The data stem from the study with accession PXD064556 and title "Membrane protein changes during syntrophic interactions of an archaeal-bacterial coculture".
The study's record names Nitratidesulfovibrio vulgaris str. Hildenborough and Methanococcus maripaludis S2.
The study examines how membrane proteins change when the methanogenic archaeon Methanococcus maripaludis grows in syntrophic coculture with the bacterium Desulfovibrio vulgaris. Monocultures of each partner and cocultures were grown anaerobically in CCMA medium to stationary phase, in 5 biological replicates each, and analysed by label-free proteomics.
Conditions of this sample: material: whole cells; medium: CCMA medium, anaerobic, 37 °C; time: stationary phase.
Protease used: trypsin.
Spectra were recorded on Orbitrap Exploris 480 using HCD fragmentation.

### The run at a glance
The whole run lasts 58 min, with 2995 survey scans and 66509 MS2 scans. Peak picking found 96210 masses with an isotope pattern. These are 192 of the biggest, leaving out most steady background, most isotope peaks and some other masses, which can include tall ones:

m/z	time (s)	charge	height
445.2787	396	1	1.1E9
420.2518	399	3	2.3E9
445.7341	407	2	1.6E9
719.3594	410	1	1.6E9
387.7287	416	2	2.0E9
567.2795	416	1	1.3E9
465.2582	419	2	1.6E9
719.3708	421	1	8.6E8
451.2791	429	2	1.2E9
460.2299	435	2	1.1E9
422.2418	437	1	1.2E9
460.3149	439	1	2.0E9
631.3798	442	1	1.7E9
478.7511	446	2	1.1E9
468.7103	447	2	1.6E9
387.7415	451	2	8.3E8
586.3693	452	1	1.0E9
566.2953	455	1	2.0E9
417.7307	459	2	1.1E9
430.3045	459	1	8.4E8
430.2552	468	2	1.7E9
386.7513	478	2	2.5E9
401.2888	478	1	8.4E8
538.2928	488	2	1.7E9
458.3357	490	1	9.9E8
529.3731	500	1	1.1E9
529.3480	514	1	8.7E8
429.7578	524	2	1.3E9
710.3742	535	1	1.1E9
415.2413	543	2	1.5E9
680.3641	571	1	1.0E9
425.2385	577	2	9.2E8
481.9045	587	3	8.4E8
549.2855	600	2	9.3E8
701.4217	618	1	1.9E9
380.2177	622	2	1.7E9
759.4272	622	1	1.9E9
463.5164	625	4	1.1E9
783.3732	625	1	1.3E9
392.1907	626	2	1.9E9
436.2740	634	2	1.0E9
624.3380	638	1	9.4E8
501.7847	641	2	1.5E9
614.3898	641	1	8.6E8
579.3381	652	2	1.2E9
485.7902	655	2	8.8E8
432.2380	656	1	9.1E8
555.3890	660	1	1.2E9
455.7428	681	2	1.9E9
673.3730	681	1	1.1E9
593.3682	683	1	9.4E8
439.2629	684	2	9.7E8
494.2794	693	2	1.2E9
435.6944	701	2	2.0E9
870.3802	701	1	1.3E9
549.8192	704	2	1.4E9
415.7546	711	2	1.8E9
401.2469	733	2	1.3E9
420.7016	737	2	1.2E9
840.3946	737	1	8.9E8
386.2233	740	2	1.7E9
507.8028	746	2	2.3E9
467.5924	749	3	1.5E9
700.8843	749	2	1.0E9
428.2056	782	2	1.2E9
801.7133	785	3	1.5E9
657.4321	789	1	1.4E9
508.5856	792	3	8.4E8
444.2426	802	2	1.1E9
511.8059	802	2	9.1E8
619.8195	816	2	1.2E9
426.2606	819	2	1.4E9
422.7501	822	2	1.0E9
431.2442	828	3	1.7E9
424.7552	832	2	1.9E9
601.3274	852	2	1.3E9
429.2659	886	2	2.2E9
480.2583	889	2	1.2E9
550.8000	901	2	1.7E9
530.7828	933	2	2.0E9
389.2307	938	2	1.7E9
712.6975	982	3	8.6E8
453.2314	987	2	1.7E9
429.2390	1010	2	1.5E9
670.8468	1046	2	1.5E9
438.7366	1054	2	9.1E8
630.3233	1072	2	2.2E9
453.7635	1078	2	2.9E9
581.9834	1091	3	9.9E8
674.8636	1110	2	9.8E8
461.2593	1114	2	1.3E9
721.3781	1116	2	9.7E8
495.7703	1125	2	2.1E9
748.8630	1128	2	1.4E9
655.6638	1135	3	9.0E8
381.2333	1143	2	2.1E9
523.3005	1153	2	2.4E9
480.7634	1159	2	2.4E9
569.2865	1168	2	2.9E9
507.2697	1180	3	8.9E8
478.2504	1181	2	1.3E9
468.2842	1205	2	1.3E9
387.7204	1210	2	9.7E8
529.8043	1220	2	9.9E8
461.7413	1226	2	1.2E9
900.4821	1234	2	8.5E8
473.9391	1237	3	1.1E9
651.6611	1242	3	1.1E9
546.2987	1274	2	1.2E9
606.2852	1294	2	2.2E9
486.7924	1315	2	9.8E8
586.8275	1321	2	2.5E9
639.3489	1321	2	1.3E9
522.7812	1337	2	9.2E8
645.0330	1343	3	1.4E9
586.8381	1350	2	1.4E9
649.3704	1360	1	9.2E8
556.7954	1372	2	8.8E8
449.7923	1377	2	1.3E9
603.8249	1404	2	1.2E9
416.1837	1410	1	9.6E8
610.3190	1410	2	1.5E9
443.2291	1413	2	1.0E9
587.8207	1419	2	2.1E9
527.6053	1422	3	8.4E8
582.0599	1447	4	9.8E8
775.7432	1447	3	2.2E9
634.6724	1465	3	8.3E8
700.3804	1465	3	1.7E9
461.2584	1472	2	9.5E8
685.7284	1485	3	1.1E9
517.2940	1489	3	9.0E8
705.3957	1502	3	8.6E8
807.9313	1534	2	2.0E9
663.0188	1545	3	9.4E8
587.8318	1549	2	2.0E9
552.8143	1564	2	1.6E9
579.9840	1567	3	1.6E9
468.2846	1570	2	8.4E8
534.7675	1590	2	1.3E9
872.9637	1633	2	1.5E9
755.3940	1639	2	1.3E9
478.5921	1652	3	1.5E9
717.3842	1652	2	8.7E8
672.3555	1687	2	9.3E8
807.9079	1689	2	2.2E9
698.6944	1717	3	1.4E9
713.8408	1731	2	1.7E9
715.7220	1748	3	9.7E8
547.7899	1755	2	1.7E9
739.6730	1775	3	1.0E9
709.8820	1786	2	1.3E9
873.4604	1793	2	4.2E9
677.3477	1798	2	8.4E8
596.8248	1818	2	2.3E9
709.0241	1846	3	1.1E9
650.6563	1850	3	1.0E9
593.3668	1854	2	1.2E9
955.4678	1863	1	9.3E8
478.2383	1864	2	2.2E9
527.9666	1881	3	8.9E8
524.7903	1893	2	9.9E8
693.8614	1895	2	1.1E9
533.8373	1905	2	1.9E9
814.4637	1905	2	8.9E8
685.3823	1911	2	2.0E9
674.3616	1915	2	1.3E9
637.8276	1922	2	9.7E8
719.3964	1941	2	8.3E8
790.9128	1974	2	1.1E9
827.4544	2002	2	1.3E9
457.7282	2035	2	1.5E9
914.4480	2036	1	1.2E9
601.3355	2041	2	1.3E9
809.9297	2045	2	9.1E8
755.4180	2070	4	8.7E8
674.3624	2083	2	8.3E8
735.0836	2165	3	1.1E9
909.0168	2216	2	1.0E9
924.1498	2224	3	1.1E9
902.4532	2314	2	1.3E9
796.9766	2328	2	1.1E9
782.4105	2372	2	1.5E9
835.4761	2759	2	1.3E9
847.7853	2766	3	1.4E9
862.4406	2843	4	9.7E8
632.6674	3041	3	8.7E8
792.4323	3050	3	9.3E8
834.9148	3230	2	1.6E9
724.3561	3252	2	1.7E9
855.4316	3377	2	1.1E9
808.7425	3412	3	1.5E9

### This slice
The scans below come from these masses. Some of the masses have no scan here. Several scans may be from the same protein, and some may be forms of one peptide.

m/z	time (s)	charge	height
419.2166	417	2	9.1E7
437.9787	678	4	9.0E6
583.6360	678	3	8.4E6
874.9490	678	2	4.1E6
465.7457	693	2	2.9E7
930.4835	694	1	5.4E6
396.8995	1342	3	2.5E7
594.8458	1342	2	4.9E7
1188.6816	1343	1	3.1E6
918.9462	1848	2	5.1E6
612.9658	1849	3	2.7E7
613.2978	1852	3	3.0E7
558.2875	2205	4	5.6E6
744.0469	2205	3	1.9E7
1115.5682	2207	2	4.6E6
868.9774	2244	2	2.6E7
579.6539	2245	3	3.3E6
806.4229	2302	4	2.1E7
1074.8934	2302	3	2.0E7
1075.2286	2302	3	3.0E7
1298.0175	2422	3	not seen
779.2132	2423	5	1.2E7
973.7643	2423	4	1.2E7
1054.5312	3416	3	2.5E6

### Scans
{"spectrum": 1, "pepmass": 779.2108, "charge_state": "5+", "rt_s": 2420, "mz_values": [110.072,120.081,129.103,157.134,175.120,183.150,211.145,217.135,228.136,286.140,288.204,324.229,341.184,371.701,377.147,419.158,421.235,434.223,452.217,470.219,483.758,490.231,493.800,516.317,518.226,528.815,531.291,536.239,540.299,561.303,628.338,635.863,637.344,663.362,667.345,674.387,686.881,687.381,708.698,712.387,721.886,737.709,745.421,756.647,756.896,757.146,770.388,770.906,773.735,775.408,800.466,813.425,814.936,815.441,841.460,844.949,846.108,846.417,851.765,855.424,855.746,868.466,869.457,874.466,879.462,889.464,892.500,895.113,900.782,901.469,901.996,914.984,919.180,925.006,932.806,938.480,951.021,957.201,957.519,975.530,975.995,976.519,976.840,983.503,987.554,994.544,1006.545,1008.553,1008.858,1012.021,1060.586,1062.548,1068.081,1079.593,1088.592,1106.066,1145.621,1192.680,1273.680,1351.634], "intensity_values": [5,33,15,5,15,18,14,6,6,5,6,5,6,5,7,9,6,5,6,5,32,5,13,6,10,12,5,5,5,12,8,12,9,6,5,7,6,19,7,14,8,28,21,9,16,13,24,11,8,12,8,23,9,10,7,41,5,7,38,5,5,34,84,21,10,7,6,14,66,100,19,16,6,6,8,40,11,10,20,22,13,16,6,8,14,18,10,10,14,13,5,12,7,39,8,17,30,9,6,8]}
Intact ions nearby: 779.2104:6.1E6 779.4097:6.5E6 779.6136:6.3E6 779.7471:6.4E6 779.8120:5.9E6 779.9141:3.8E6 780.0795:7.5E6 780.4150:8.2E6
Best candidate: ALVEHGYVPIIFDNLSTGHAESVGDVDLVRGDLLDR (secure, 99%)
Fragment annotation: 175.12 y(1), 516.32 y(4), 528.82 y(9)++, 635.86 y(11)++, 721.89 y(13)++, 814.94 y(15)++, 879.46 y(16)++, 914.98 y(17)++, 983.50 y(18)++, 1012.02 y(19)++, 1062.55 y(20)++, 708.70 y(20)+++, 1106.07 y(21)++, 737.71 y(21)+++, 775.41 y(22)+++, 813.43 y(23)+++, 851.77 y(24)+++, 900.78 y(25)+++, 938.48 y(26)+++, 770.39 b(7), 869.46 b(8), 483.76 b(9)++, 1079.59 b(10), 540.30 b(10)++, 1192.68 b(11), 841.46 b(15)++, 531.29 b(10)-H2O++, 157.13 a(2), 183.15 internal-PI-CO, 211.15 internal-PI, 228.14 internal-NL, 286.14 internal-GDL, 324.23 internal-PII, 377.15 internal-FDN, 490.23 internal-IFDN, 110.07 imm. H, 120.08 imm. F, 815.44 y(15)++ M+1

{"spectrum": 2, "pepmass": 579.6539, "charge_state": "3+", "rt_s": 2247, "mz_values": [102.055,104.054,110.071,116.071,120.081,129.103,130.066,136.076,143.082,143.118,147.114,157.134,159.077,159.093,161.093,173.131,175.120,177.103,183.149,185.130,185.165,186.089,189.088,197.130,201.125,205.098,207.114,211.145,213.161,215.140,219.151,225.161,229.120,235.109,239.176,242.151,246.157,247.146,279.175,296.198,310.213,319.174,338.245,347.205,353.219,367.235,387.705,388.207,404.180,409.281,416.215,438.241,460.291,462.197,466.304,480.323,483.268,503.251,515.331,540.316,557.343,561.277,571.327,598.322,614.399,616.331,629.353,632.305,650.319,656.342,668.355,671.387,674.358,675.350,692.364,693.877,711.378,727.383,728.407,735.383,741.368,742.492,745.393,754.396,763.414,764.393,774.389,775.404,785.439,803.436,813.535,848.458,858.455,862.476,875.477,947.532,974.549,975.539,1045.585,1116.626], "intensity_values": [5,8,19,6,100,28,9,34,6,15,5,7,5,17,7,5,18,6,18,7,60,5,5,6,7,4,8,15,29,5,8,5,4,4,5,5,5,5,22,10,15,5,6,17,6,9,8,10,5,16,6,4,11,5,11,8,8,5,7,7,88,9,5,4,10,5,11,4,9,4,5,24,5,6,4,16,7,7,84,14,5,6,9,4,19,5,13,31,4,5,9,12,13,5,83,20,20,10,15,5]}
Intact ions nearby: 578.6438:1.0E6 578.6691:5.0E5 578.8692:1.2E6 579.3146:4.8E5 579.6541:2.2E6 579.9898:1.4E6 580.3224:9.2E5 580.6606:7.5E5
Best candidate: LVFSSSAAVFGNPLTAR (secure, 99%)
Fragment annotation: 175.12 y(1), 246.16 y(2), 347.21 y(3), 460.29 y(4), 557.34 y(5), 279.18 y(5)++, 671.39 y(6), 728.41 y(7), 875.48 y(8), 438.24 y(8)++, 974.55 y(9), 1045.59 y(10), 1116.63 y(11), 213.16 b(2), 692.36 b(7), 862.48 b(9), 540.32 y(5)-NH3, 711.38 y(7)-NH3, 858.46 y(8)-NH3, 674.36 b(7)-H2O, 745.39 b(8)-H2O, 185.17 a(2), 143.08 internal-AA, 159.08 internal-SA, 177.10 internal-FG-CO, 183.15 internal-PL-CO, 197.13 internal-LT-H2O, 205.10 internal-FG, 207.11 internal-FS-CO, 211.15 internal-PL, 215.14 internal-LT, 219.15 internal-VF-CO, 235.11 internal-FS, 242.15 internal-AAV, 247.15 internal-VF, 120.08 imm. F

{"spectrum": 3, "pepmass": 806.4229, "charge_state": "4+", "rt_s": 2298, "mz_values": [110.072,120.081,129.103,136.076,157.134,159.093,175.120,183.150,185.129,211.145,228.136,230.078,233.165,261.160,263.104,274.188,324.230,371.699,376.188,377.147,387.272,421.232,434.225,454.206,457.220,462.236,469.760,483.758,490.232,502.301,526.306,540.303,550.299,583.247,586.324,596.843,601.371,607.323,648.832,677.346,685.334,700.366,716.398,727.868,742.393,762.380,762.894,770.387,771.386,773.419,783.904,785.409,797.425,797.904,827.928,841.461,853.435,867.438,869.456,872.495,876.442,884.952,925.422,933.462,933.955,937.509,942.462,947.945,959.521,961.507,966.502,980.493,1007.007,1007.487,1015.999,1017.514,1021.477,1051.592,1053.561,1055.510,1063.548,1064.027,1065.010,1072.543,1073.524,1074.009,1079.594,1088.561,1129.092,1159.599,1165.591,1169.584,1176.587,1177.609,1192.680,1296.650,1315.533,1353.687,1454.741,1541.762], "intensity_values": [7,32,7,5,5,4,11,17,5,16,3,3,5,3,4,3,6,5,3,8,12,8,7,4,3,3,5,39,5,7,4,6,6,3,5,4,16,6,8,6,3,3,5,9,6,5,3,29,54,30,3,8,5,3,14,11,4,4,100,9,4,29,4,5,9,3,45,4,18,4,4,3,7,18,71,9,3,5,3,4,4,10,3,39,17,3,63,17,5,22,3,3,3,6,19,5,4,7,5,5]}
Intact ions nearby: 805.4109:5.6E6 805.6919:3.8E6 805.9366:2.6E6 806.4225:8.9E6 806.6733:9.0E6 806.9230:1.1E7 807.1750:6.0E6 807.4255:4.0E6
Relative to scan 1, the neutral mass is about 669.36 Da lighter. The peaks in common include that scan's b(7), b(8), b(9)++, b(10), b(10)++, b(11), b(15)++ and y(1). Moved by the same mass, divided by the ion's charge: scan 1's y(18)++ to 648.83 (y(12)++ here), y(19)++ to 677.35 (y(13)++ here), y(20)++ to 727.87 (y(14)++ here), y(21)++ to 771.39 (y(15)++ here).
Best candidate: ALVEHGYVPIIFDNLSTGHAESVGDVDLVR (secure, 99%)
Fragment annotation: 175.12 y(1), 274.19 y(2), 387.27 y(3), 502.30 y(4), 601.37 y(5), 716.40 y(6), 773.42 y(7), 872.50 y(8), 959.52 y(9), 1088.56 y(10), 1159.60 y(11), 1296.65 y(12), 648.83 y(12)++, 1353.69 y(13), 677.35 y(13)++, 1454.74 y(14), 727.87 y(14)++, 1541.76 y(15), 771.39 y(15)++, 827.93 y(16)++, 884.95 y(17)++, 942.46 y(18)++, 1016.00 y(19)++, 1072.54 y(20)++, 1129.09 y(21)++, 1177.61 y(22)++, 785.41 y(22)+++, 980.49 y(27)+++, 185.13 b(2), 550.30 b(5), 607.32 b(6), 770.39 b(7), 869.46 b(8), 966.50 b(9), 483.76 b(9)++, 1079.59 b(10), 540.30 b(10)++, 1192.68 b(11), 596.84 b(11)++, 841.46 b(15)++, 762.38 y(15)-H2O++, 933.46 y(18)-H2O++, 933.96 y(18)-NH3++, 1007.49 y(19)-NH3++, 1064.03 y(20)-NH3++, 157.13 a(2), 742.39 a(7), 183.15 internal-PI-CO, 211.15 internal-PI, 228.14 internal-NL, 230.08 internal-DN, 233.17 internal-IF-CO, 261.16 internal-IF, 263.10 internal-FD, 324.23 internal-PII, 376.19 internal-IFD, 377.15 internal-FDN, 457.22 internal-HGYV, 490.23 internal-IFDN, 586.32 internal-PIIFD, 700.37 internal-PIIFDN, 110.07 imm. H, 120.08 imm. F, 136.08 imm. Y

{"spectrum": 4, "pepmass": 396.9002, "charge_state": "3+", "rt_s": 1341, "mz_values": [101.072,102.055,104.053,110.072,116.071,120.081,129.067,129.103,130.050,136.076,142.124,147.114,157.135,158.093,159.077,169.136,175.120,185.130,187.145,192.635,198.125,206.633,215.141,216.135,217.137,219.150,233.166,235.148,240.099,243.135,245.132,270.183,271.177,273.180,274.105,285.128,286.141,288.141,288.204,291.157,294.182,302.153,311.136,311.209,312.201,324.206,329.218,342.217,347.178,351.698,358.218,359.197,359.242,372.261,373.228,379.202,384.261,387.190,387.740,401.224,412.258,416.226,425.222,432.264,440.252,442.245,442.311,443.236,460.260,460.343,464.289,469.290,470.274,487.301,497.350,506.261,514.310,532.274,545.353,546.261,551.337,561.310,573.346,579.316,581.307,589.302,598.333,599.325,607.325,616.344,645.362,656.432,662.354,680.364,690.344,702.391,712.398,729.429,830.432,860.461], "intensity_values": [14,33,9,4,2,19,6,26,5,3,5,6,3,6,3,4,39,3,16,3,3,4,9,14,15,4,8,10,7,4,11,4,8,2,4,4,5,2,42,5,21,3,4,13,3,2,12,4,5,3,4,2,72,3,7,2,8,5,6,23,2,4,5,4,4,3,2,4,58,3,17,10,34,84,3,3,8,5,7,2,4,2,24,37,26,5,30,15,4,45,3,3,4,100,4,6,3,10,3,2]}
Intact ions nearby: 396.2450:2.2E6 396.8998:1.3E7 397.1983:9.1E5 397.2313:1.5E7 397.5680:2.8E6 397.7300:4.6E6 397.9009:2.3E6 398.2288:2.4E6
Best candidate: SKLMIEQALR (secure, 99%)
Fragment annotation: 175.12 y(1), 288.20 y(2), 359.24 y(3), 487.30 y(4), 616.34 y(5), 729.43 y(6), 216.14 b(2), 329.22 b(3), 460.26 b(4), 573.35 b(5), 702.39 b(6), 351.70 b(6)++, 158.09 y(1)-NH3, 271.18 y(2)-NH3, 342.22 y(3)-NH3, 469.29 y(4)-H2O, 470.27 y(4)-NH3, 598.33 y(5)-H2O, 712.40 y(6)-NH3, 198.13 b(2)-H2O, 311.21 b(3)-H2O, 443.24 b(4)-NH3, 432.26 a(4), 545.35 a(5), 157.14 internal-AL-CO, 185.13 internal-AL, 215.14 internal-IE-CO, 217.14 internal-LM-CO, 243.14 internal-IE, 245.13 internal-LM, 358.22 internal-LMI, 373.23 internal-KLM, 101.07 imm. Q, 102.06 imm. E, 104.05 imm. M

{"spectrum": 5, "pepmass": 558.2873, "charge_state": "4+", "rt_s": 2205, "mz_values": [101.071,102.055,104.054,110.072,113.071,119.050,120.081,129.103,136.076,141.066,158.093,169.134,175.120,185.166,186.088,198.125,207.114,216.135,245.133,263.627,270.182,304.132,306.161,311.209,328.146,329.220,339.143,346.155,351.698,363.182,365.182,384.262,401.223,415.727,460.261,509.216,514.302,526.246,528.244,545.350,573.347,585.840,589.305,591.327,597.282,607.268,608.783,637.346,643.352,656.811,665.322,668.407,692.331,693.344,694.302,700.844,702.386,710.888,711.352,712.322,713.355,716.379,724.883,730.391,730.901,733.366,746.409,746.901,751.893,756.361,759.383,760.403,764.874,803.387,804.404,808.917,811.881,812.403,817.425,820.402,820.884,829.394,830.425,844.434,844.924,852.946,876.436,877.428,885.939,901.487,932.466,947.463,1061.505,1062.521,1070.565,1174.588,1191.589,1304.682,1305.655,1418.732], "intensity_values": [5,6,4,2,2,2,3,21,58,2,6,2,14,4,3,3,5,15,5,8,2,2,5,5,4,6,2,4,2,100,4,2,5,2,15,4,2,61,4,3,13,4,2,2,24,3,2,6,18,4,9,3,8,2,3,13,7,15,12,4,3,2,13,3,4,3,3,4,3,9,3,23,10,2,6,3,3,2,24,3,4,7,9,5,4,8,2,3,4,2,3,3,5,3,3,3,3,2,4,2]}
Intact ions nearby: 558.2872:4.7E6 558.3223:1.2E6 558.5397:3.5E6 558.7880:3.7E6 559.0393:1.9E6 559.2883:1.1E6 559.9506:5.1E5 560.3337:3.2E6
Relative to scan 4, this peptide measures about 1041.44 Da heavier. The peaks in common include scan 4's b(2), b(3), b(4), b(5), b(6), b(6)++ and y(1).
Best candidate: SKLMIEQALRDYANAYGMR (secure, 99%)
Fragment annotation: 175.12 y(1), 306.16 y(2), 363.18 y(3), 526.25 y(4), 263.63 y(4)++, 597.28 y(5), 608.78 y(10)++, 665.32 y(11)++, 700.84 y(12)++, 764.87 y(13)++, 829.39 y(14)++, 885.94 y(15)++, 216.14 b(2), 329.22 b(3), 460.26 b(4), 573.35 b(5), 702.39 b(6), 351.70 b(6)++, 415.73 b(7)++, 901.49 b(8), 585.84 b(10)++, 643.35 b(11)++, 724.88 b(12)++, 760.40 b(13)++, 817.43 b(14)++, 852.95 b(15)++, 158.09 y(1)-NH3, 346.16 y(3)-NH3, 509.22 y(4)-NH3, 694.30 y(6)-NH3, 656.81 y(11)-NH3++, 692.33 y(12)-NH3++, 756.36 y(13)-NH3++, 820.88 y(14)-NH3++, 877.43 y(15)-NH3++, 198.13 b(2)-H2O, 311.21 b(3)-H2O, 751.89 b(13)-NH3++, 808.92 b(14)-NH3++, 844.43 b(15)-NH3++, 545.35 a(5), 186.09 internal-AN, 245.13 internal-LM, 101.07 imm. Q, 102.06 imm. E, 104.05 imm. M, 136.08 imm. Y

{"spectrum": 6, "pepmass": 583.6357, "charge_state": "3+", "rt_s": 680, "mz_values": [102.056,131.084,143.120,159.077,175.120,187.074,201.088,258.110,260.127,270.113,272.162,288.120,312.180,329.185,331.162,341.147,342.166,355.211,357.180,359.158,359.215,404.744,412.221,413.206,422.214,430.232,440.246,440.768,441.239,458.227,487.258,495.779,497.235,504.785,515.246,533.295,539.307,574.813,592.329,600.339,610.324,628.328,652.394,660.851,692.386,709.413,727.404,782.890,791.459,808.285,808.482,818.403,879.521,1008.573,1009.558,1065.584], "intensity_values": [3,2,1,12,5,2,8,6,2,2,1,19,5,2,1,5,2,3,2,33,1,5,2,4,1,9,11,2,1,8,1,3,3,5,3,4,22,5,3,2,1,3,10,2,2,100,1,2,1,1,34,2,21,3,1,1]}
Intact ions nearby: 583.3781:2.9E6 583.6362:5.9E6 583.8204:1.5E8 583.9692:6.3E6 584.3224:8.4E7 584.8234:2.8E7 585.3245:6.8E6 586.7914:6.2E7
Best candidate: IAEDHPRQPVNPYGR (probable, 90%)
Fragment annotation: 175.12 y(1), 592.33 y(10)++, 660.85 y(11)++, 782.89 y(13)++, 818.40 y(14)++, 102.06 imm. E
Further peaks fit a co-eluting peptide: TGEAVGIVQHR, 2+, precursor 583.82. Ions: 159.08 b(2), 288.12 b(3), 312.18 y(2), 359.16 b(4), 458.23 b(5), 515.25 b(6), 539.31 y(4), 652.39 y(5), 709.41 y(6), 727.40 b(8), 808.48 y(7), 879.52 y(8), 1065.58 y(10)

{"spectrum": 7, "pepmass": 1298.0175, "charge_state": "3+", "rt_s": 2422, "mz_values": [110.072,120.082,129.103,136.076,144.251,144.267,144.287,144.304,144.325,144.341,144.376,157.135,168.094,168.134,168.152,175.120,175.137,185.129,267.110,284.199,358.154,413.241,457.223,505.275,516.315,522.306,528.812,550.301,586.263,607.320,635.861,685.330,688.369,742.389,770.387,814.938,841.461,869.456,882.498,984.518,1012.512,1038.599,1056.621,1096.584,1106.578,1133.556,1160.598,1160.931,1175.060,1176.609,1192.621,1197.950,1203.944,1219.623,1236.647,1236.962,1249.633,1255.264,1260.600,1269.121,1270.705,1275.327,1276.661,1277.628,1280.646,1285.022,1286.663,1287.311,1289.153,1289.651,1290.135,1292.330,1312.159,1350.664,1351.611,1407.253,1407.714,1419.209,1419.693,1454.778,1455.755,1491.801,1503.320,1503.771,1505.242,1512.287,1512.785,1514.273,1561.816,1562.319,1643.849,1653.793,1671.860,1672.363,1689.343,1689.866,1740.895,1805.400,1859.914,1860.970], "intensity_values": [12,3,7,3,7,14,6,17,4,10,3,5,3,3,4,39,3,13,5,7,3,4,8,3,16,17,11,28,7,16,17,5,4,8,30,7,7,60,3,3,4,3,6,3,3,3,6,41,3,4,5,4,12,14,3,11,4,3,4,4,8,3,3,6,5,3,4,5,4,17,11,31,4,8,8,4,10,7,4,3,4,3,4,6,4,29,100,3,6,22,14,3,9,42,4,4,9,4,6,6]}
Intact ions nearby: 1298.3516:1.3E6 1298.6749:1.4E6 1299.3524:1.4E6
Same neutral mass as scan 1, in a different charge state and at about the same time. Recurring here: that scan's b(7), b(8), b(15)++, y(1), y(4), y(9)++, y(11)++ and y(15)++.
Best candidate: ALVEHGYVPIIFDNLSTGHAESVGDVDLVRGDLLDR (probable, 90%)
Fragment annotation: 175.12 y(1), 516.32 y(4), 688.37 y(6), 1056.62 y(9), 528.81 y(9)++, 635.86 y(11)++, 814.94 y(15)++, 1219.62 y(23)++, 1350.66 y(25)++, 1512.29 y(28)++, 1561.82 y(29)++, 1671.86 y(31)++, 185.13 b(2), 284.20 b(3), 413.24 b(4), 550.30 b(5), 607.32 b(6), 770.39 b(7), 869.46 b(8), 1454.78 b(13), 841.46 b(15)++, 1740.90 y(16)-NH3, 1503.77 y(28)-NH3++, 157.14 a(2), 522.31 a(5), 742.39 a(7), 1292.33 precursor-NH3+++, 267.11 internal-EH, 358.15 internal-HGY, 457.22 internal-HGYV, 110.07 imm. H, 120.08 imm. F, 136.08 imm. Y, 1512.79 y(28)++ M+1, 1562.32 y(29)++ M+1

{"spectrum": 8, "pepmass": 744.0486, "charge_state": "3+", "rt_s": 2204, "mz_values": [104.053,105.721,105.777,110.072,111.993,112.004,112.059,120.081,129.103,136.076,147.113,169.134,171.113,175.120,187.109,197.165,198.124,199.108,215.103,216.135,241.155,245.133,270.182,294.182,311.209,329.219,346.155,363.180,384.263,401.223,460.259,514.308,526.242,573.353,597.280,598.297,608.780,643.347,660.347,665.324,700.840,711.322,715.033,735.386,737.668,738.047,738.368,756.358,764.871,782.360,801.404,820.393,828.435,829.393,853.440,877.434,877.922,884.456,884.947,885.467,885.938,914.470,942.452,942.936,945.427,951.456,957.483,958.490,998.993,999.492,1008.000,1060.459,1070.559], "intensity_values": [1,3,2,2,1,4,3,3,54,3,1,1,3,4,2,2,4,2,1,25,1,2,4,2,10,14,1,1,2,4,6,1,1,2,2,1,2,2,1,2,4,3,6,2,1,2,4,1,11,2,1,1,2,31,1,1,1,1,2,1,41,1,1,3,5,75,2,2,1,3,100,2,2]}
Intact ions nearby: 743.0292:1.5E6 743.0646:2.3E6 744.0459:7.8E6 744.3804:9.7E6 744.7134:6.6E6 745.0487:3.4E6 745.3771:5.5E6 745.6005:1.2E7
The same neutral mass as scan 5, at another charge and at about the same time. Shared peaks include scan 5's y(4), y(5), y(10)++, y(11)++, y(12)++, y(13)++, y(14)++ and y(15)++.
Best candidate: SKLMIEQALRDYANAYGMR (secure, 99%)
Fragment annotation: 175.12 y(1), 363.18 y(3), 526.24 y(4), 597.28 y(5), 711.32 y(6), 782.36 y(7), 945.43 y(8), 1060.46 y(9), 608.78 y(10)++, 665.32 y(11)++, 700.84 y(12)++, 764.87 y(13)++, 829.39 y(14)++, 885.94 y(15)++, 951.46 y(16)++, 1008.00 y(17)++, 715.03 y(18)+++, 216.14 b(2), 329.22 b(3), 460.26 b(4), 573.35 b(5), 643.35 b(11)++, 346.16 y(3)-NH3, 756.36 y(13)-NH3++, 820.39 y(14)-H2O++, 877.43 y(15)-NH3++, 942.45 y(16)-H2O++, 942.94 y(16)-NH3++, 998.99 y(17)-H2O++, 999.49 y(17)-NH3++, 198.12 b(2)-H2O, 199.11 b(2)-NH3, 311.21 b(3)-H2O, 884.46 b(8)-NH3, 738.05 precursor-H2O+++, 738.37 precursor-NH3+++, 245.13 internal-LM, 104.05 imm. M, 136.08 imm. Y, 885.47 b(8)-NH3 M+1

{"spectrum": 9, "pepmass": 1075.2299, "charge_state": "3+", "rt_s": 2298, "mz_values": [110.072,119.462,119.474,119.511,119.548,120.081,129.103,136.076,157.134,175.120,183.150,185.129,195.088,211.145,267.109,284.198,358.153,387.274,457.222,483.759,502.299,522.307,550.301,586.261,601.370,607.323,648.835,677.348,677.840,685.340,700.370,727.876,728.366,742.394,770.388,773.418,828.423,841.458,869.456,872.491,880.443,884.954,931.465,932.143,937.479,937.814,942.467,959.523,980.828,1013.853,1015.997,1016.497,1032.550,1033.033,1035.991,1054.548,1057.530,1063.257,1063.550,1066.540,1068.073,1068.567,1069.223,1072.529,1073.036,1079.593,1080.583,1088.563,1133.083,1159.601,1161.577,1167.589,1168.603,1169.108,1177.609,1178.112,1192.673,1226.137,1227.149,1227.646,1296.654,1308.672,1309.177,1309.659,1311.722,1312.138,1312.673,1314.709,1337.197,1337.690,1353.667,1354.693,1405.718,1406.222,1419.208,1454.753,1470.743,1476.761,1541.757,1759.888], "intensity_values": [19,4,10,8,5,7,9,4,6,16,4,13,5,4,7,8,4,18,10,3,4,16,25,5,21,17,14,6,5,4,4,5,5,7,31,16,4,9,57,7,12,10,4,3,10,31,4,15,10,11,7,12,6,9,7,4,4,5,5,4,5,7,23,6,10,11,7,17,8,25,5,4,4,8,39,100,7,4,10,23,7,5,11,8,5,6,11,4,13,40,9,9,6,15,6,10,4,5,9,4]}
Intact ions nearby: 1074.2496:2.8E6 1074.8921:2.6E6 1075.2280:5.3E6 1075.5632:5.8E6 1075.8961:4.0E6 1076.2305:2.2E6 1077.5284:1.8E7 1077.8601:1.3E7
Best candidate: ALVEHGYVPIIFDNLSTGHAESVGDVDLVR via the M+1 peak (secure, 99%)
Fragment annotation: 175.12 y(1), 387.27 y(3), 502.30 y(4), 601.37 y(5), 773.42 y(7), 872.49 y(8), 959.52 y(9), 1088.56 y(10), 1159.60 y(11), 1296.65 y(12), 648.84 y(12)++, 1353.67 y(13), 677.35 y(13)++, 1541.76 y(15), 942.47 y(18)++, 1016.00 y(19)++, 1072.53 y(20)++, 1177.61 y(22)++, 1227.15 y(23)++, 1308.67 y(24)++, 1337.20 y(25)++, 1405.72 y(26)++, 185.13 b(2), 284.20 b(3), 550.30 b(5), 607.32 b(6), 770.39 b(7), 869.46 b(8), 483.76 b(9)++, 1079.59 b(10), 1192.67 b(11), 841.46 b(15)++, 1032.55 b(19)++, 1168.60 y(22)-H2O++, 1169.11 y(22)-NH3++, 1167.59 b(22)-NH3++, 157.13 a(2), 522.31 a(5), 742.39 a(7), 1069.22 precursor-NH3+++, 183.15 internal-PI-CO, 195.09 internal-HG, 211.15 internal-PI, 267.11 internal-EH, 358.15 internal-HGY, 457.22 internal-HGYV, 700.37 internal-PIIFDN, 110.07 imm. H, 120.08 imm. F, 136.08 imm. Y, 1016.50 y(19)++ M+1, 1073.04 y(20)++ M+1, 1178.11 y(22)++ M+1, 1227.65 y(23)++ M+1, 1309.18 y(24)++ M+1, 1337.69 y(25)++ M+1, 1406.22 y(26)++ M+1

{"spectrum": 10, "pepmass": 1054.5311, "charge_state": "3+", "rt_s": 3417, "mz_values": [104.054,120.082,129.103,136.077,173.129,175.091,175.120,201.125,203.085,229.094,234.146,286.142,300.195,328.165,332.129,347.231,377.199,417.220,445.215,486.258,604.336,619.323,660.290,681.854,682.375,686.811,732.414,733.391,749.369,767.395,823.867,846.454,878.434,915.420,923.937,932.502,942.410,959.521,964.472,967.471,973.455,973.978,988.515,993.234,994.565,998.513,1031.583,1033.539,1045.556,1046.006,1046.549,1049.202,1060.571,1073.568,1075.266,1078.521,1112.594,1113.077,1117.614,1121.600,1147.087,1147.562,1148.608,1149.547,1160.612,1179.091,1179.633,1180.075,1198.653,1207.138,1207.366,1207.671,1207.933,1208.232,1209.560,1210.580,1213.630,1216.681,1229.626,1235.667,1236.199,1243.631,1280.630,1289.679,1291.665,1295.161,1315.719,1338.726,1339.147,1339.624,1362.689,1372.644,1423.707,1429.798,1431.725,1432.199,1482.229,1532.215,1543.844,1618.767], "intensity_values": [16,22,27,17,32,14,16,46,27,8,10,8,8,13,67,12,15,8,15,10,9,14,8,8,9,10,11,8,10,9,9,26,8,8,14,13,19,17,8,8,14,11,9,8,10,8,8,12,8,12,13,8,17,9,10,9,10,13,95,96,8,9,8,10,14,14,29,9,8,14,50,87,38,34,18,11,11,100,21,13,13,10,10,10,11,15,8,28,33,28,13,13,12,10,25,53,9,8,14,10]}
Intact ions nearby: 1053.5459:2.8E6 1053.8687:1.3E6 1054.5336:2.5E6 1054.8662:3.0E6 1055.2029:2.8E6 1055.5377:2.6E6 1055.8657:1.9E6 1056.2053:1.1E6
Best candidate: SLVGESMTDPGIYFVNNVVGTINLLEAMR + a sodium ion in place of a proton (+21.982 Da) (site open) (probable, 90%)
Fragment annotation: 175.12 y(1), 377.20 y(3), 619.32 y(5), 732.41 y(6), 846.45 y(7), 959.52 y(8), 1060.57 y(9), 1117.61 y(10), 1216.68 y(11), 1315.72 y(12), 1429.80 y(13), 1543.84 y(14), 1033.54 y(18)++, 1179.09 y(21)++, 1229.63 y(22)++, 1295.16 y(23)++, 1431.73 y(26)++, 201.13 b(2), 300.20 b(3), 486.26 b(5), 942.41 b(9), 1209.56 b(12), 1372.64 b(13), 1618.77 b(15), 1198.65 y(11)-H2O, 173.13 a(2), 286.14 internal-VGE, 328.17 internal-VNN, 332.13 internal-EAM, 445.22 internal-LEAM, 104.05 imm. M, 120.08 imm. F, 136.08 imm. Y

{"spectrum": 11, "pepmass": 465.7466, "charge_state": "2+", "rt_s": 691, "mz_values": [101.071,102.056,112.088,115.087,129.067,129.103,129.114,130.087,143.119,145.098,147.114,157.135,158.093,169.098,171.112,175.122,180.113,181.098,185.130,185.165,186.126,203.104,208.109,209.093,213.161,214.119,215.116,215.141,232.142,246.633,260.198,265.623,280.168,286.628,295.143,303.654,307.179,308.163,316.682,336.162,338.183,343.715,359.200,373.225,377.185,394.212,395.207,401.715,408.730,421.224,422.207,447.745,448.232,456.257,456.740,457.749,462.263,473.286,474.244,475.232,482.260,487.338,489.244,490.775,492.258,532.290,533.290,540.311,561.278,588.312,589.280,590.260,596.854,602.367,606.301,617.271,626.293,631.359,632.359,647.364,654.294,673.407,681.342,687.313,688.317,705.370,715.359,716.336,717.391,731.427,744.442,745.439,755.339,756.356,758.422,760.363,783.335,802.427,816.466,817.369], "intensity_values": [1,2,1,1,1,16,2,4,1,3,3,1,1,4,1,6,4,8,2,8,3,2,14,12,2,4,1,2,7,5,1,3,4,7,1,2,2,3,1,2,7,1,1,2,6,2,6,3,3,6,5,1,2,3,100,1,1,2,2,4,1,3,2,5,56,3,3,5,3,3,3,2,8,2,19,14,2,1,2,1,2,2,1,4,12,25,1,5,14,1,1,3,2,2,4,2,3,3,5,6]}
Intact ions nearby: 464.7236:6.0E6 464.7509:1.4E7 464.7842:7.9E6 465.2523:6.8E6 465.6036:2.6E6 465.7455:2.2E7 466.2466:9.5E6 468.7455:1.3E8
Best candidate: QPVNPYGR (secure, 99%)
Fragment annotation: 175.12 y(1), 232.14 y(2), 395.21 y(3), 492.26 y(4), 246.63 y(4)++, 606.30 y(5), 303.65 y(5)++, 705.37 y(6), 802.43 y(7), 401.72 y(7)++, 158.09 y(1)-NH3, 215.12 y(2)-NH3, 475.23 y(4)-NH3, 589.28 y(5)-NH3, 295.14 y(5)-NH3++, 208.11 b(2)-H2O, 209.09 b(2)-NH3, 307.18 b(3)-H2O, 308.16 b(3)-NH3, 421.22 b(4)-H2O, 422.21 b(4)-NH3, 681.34 b(6)-H2O, 101.07 a(1), 456.74 precursor-H2O++, 186.13 internal-VN-CO, 214.12 internal-VN, 112.09 imm. R-NH3, 129.11 imm. R

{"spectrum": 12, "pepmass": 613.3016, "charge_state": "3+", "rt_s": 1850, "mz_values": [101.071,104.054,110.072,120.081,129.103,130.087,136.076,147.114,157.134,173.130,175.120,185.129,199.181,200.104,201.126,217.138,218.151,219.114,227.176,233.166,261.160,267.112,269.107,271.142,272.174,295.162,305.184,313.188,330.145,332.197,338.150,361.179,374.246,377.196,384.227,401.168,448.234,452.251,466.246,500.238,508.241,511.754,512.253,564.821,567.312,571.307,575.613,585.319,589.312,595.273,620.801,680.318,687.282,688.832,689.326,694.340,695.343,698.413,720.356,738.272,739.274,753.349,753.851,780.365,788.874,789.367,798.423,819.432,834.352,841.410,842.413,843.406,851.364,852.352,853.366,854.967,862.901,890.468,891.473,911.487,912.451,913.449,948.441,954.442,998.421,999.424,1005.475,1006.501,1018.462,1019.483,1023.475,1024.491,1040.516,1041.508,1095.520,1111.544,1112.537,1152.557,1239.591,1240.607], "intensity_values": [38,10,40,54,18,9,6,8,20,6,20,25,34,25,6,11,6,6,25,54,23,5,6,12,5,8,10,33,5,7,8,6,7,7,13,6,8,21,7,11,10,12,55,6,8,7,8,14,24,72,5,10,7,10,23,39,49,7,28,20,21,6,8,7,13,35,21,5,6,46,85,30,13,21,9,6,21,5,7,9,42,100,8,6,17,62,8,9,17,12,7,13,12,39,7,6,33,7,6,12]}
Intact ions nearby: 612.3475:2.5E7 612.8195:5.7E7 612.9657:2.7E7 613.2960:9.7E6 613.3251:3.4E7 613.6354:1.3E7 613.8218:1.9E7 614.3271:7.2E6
Best candidate: LFAEHSFDAVMHFSAK via the M+1 peak (secure, 99%)
Fragment annotation: 147.11 y(1), 218.15 y(2), 305.18 y(3), 452.25 y(4), 589.31 y(5), 295.16 y(5)++, 720.36 y(6), 819.43 y(7), 890.47 y(8), 1005.48 y(9), 1152.56 y(10), 1239.59 y(11), 688.83 y(12)++, 753.35 y(13)++, 788.87 y(14)++, 261.16 b(2), 332.20 b(3), 1018.46 b(9), 129.10 y(1)-H2O, 130.09 y(1)-NH3, 201.13 y(2)-NH3, 571.31 y(5)-H2O, 680.32 y(12)-NH3++, 780.37 y(14)-NH3++, 233.17 a(2), 338.15 internal-AEH, 104.05 imm. M, 110.07 imm. H, 120.08 imm. F, 753.85 y(13)++ M+1, 891.47 y(8) M+1

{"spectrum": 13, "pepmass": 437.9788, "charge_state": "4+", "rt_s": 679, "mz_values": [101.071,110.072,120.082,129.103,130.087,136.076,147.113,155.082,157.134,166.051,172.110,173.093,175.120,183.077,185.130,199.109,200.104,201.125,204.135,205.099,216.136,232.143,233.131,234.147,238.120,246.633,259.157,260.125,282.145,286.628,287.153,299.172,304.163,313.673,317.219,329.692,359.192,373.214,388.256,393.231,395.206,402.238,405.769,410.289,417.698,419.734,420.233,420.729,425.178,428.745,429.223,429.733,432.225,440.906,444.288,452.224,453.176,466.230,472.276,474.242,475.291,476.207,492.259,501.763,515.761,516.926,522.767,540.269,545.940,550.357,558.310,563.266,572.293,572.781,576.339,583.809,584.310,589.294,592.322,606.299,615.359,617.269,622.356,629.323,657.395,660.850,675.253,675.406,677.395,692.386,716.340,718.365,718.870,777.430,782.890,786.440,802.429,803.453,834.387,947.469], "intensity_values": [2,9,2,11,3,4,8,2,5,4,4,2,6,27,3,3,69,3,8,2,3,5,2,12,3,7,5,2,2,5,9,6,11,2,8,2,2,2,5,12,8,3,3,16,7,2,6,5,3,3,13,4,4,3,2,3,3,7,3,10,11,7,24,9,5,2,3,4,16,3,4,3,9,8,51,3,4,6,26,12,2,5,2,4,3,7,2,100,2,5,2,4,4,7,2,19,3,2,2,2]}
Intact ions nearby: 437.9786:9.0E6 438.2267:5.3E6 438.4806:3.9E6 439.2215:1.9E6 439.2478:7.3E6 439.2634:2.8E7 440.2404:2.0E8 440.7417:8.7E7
The same neutral mass as scan 6, in a different charge state and at about the same time. The peaks in common include scan 6's y(1), y(10)++, y(11)++ and y(13)++.
Best candidate: IAEDHPRQPVNPYGR (secure, 99%)
Fragment annotation: 175.12 y(1), 232.14 y(2), 395.21 y(3), 492.26 y(4), 246.63 y(4)++, 606.30 y(5), 802.43 y(7), 592.32 y(10)++, 660.85 y(11)++, 440.91 y(11)+++, 718.37 y(12)++, 782.89 y(13)++, 545.94 y(14)+++, 185.13 b(2), 947.47 b(8), 474.24 b(8)++, 522.77 b(9)++, 572.29 b(10)++, 629.32 b(11)++, 238.12 y(4)-NH3++, 583.81 y(10)-NH3++, 157.13 a(2), 453.18 internal-AEDH, 692.39 internal-PRQPVN, 101.07 imm. Q, 110.07 imm. H, 136.08 imm. Y, 584.31 y(10)-NH3++ M+1, 718.87 y(12)++ M+1
Further peaks fit a co-eluting peptide: AQVTSALGK, 2+, precursor 437.76. Ions: 147.11 y(1), 200.10 b(2), 204.14 y(2), 299.17 b(3), 317.22 y(3), 388.26 y(4), 475.29 y(5), 576.34 y(6), 675.41 y(7)

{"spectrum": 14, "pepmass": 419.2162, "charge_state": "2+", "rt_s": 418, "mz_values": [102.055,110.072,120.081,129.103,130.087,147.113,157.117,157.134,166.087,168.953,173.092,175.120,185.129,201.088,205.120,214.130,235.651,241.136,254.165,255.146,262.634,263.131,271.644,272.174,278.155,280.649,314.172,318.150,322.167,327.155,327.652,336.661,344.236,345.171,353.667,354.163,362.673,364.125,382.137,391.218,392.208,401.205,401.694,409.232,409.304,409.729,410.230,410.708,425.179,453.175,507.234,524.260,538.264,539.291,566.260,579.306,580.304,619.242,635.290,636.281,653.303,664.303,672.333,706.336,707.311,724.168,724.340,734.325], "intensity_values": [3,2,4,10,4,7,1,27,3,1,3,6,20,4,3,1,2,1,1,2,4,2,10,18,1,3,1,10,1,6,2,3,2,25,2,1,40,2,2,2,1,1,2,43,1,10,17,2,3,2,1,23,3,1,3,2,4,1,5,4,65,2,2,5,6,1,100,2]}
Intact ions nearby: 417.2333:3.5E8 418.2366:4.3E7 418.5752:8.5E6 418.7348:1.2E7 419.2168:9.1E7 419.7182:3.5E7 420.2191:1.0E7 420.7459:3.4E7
Relative to scan 6, this peptide measures about 911.47 Da lighter. Shared peaks include that scan's y(1). Shifted by that mass, divided by the ion's charge: that scan's y(13)++ to 327.16 (y(5)++ here), y(14)++ to 362.67 (y(6)++ here).
Best candidate: IAEDHPR (secure, 99%)
Fragment annotation: 175.12 y(1), 272.17 y(2), 409.23 y(3), 524.26 y(4), 262.63 y(4)++, 653.30 y(5), 327.16 y(5)++, 724.34 y(6), 362.67 y(6)++, 185.13 b(2), 314.17 b(3), 566.26 b(5), 254.17 y(2)-H2O, 255.15 y(2)-NH3, 392.21 y(3)-NH3, 507.23 y(4)-NH3, 635.29 y(5)-H2O, 636.28 y(5)-NH3, 318.15 y(5)-H2O++, 706.34 y(6)-H2O, 707.31 y(6)-NH3, 353.67 y(6)-H2O++, 354.16 y(6)-NH3++, 157.13 a(2), 538.26 a(5), 173.09 internal-AE-CO, 201.09 internal-AE, 364.13 internal-EDH-H2O, 382.14 internal-EDH, 453.18 internal-AEDH, 102.06 imm. E, 110.07 imm. H

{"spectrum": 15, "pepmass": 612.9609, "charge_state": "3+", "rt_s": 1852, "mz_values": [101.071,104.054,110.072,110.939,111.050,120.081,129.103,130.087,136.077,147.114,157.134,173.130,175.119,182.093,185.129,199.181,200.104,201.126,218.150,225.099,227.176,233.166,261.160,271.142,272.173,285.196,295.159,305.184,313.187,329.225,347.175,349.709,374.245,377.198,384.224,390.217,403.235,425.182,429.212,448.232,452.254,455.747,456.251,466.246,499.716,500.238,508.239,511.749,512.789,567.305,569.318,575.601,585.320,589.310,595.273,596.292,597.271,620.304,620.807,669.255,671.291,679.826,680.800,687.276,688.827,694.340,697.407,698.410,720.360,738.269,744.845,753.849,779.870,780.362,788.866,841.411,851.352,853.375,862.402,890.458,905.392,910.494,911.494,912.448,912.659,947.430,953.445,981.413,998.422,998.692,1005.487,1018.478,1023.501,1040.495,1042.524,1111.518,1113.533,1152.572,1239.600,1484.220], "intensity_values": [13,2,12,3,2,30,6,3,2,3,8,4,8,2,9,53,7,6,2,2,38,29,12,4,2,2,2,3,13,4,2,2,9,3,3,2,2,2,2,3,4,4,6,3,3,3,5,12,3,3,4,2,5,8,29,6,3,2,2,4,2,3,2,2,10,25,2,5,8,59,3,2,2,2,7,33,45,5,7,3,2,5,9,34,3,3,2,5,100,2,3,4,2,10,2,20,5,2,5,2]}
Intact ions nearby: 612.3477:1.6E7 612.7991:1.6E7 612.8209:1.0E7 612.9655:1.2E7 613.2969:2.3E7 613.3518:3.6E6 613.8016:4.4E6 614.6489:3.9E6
Best candidate: LFAEHSFDAVMHFSAK (probable, 90%)
Fragment annotation: 147.11 y(1), 218.15 y(2), 305.18 y(3), 452.25 y(4), 589.31 y(5), 295.16 y(5)++, 720.36 y(6), 890.46 y(8), 1005.49 y(9), 1152.57 y(10), 1239.60 y(11), 620.30 y(11)++, 688.83 y(12)++, 788.87 y(14)++, 862.40 y(15)++, 261.16 b(2), 947.43 b(8), 1018.48 b(9), 129.10 y(1)-H2O, 130.09 y(1)-NH3, 201.13 y(2)-NH3, 679.83 y(12)-H2O++, 744.85 y(13)-NH3++, 779.87 y(14)-H2O++, 780.36 y(14)-NH3++, 233.17 a(2), 425.18 internal-AEHS, 104.05 imm. M, 110.07 imm. H, 120.08 imm. F, 620.81 y(11)++ M+1
Further peaks fit a co-eluting peptide: IAQAFVSMMAR, 2+, precursor 612.82. Ions: 175.12 y(1), 185.13 b(2), 313.19 b(3), 377.20 y(3), 384.22 b(4), 508.24 y(4), 595.27 y(5), 694.34 y(6), 841.41 y(7), 912.45 y(8)

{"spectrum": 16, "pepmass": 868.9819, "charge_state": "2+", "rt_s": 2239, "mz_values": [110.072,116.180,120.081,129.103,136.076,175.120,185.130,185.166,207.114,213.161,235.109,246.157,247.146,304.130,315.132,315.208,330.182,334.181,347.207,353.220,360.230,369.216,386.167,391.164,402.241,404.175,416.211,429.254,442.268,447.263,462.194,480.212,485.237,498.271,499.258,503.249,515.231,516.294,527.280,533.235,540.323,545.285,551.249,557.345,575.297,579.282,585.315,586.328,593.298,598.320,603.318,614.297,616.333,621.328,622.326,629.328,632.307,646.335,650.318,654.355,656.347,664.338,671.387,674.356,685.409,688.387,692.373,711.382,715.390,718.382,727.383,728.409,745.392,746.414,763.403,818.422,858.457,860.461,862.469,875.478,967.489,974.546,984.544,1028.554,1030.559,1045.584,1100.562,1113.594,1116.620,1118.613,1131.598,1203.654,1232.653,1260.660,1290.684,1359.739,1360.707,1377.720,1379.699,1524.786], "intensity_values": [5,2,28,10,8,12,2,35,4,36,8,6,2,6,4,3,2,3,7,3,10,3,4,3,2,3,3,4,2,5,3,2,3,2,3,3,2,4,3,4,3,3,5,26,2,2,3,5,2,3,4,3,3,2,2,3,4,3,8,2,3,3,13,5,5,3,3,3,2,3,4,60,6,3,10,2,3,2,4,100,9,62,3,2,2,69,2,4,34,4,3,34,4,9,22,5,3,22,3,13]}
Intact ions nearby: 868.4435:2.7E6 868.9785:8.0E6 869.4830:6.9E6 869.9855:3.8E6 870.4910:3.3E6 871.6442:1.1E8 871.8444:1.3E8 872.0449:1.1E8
The same neutral mass as scan 2, in a different charge state and at about the same time. Shared peaks include that scan's y(3), y(5), y(6), y(7), y(8), y(9), y(10) and y(11).
Best candidate: LVFSSSAAVFGNPLTAR (probable, 90%)
Fragment annotation: 175.12 y(1), 246.16 y(2), 347.21 y(3), 557.35 y(5), 671.39 y(6), 728.41 y(7), 875.48 y(8), 974.55 y(9), 1045.58 y(10), 1116.62 y(11), 1203.65 y(12), 1290.68 y(13), 1377.72 y(14), 1524.79 y(15), 213.16 b(2), 360.23 b(3), 447.26 b(4), 621.33 b(6), 763.40 b(8), 862.47 b(9), 330.18 y(3)-NH3, 654.36 y(6)-NH3, 711.38 y(7)-NH3, 858.46 y(8)-NH3, 1028.55 y(10)-NH3, 429.25 b(4)-H2O, 603.32 b(6)-H2O, 674.36 b(7)-H2O, 745.39 b(8)-H2O, 185.17 a(2), 860.46 precursor-NH3++, 207.11 internal-FS-CO, 235.11 internal-FS, 247.15 internal-VF, 334.18 internal-VFS, 120.08 imm. F

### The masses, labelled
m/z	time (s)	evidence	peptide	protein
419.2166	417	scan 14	IAEDHPR	galE
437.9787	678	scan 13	IAEDHPRQPVNPYGR	galE
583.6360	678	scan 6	IAEDHPRQPVNPYGR	galE
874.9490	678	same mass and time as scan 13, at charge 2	IAEDHPRQPVNPYGR	galE
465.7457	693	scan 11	QPVNPYGR	galE
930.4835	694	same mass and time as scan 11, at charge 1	QPVNPYGR	galE
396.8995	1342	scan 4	SKLMIEQALR	galE
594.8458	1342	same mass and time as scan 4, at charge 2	SKLMIEQALR	galE
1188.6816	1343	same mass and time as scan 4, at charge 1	SKLMIEQALR	galE
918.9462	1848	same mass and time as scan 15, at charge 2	LFAEHSFDAVMHFSAK	galE
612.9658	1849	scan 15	LFAEHSFDAVMHFSAK	galE
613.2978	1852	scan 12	LFAEHSFDAVMHFSAK via the M+1 peak	galE
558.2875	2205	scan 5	SKLMIEQALRDYANAYGMR	galE
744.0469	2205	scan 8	SKLMIEQALRDYANAYGMR	galE
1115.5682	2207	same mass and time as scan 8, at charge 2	SKLMIEQALRDYANAYGMR	galE
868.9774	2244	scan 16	LVFSSSAAVFGNPLTAR	galE
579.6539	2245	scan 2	LVFSSSAAVFGNPLTAR	galE
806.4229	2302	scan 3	ALVEHGYVPIIFDNLSTGHAESVGDVDLVR	galE
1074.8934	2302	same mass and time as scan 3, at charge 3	ALVEHGYVPIIFDNLSTGHAESVGDVDLVR	galE
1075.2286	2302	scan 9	ALVEHGYVPIIFDNLSTGHAESVGDVDLVR via the M+1 peak	galE
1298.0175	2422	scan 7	ALVEHGYVPIIFDNLSTGHAESVGDVDLVRGDLLDR	galE
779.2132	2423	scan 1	ALVEHGYVPIIFDNLSTGHAESVGDVDLVRGDLLDR	galE
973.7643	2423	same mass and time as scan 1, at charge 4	ALVEHGYVPIIFDNLSTGHAESVGDVDLVRGDLLDR	galE
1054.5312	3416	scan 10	SLVGESMTDPGIYFVNNVVGTINLLEAMR with a sodium ion in place of a proton (+21.982 Da); the site is not settled	galE

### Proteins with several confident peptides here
- Scans 1, 2, 3, 4, 5, 6, 7, 8, 9, 10, 11, 12, 13, 14, 15 and 16: 10 peptides of UDP-glucose 4-epimerase (galE, Q72CC3, Nitratidesulfovibrio vulgaris). These scans cover residues 26-61, 67-111 and 118-168 of its 331 residues.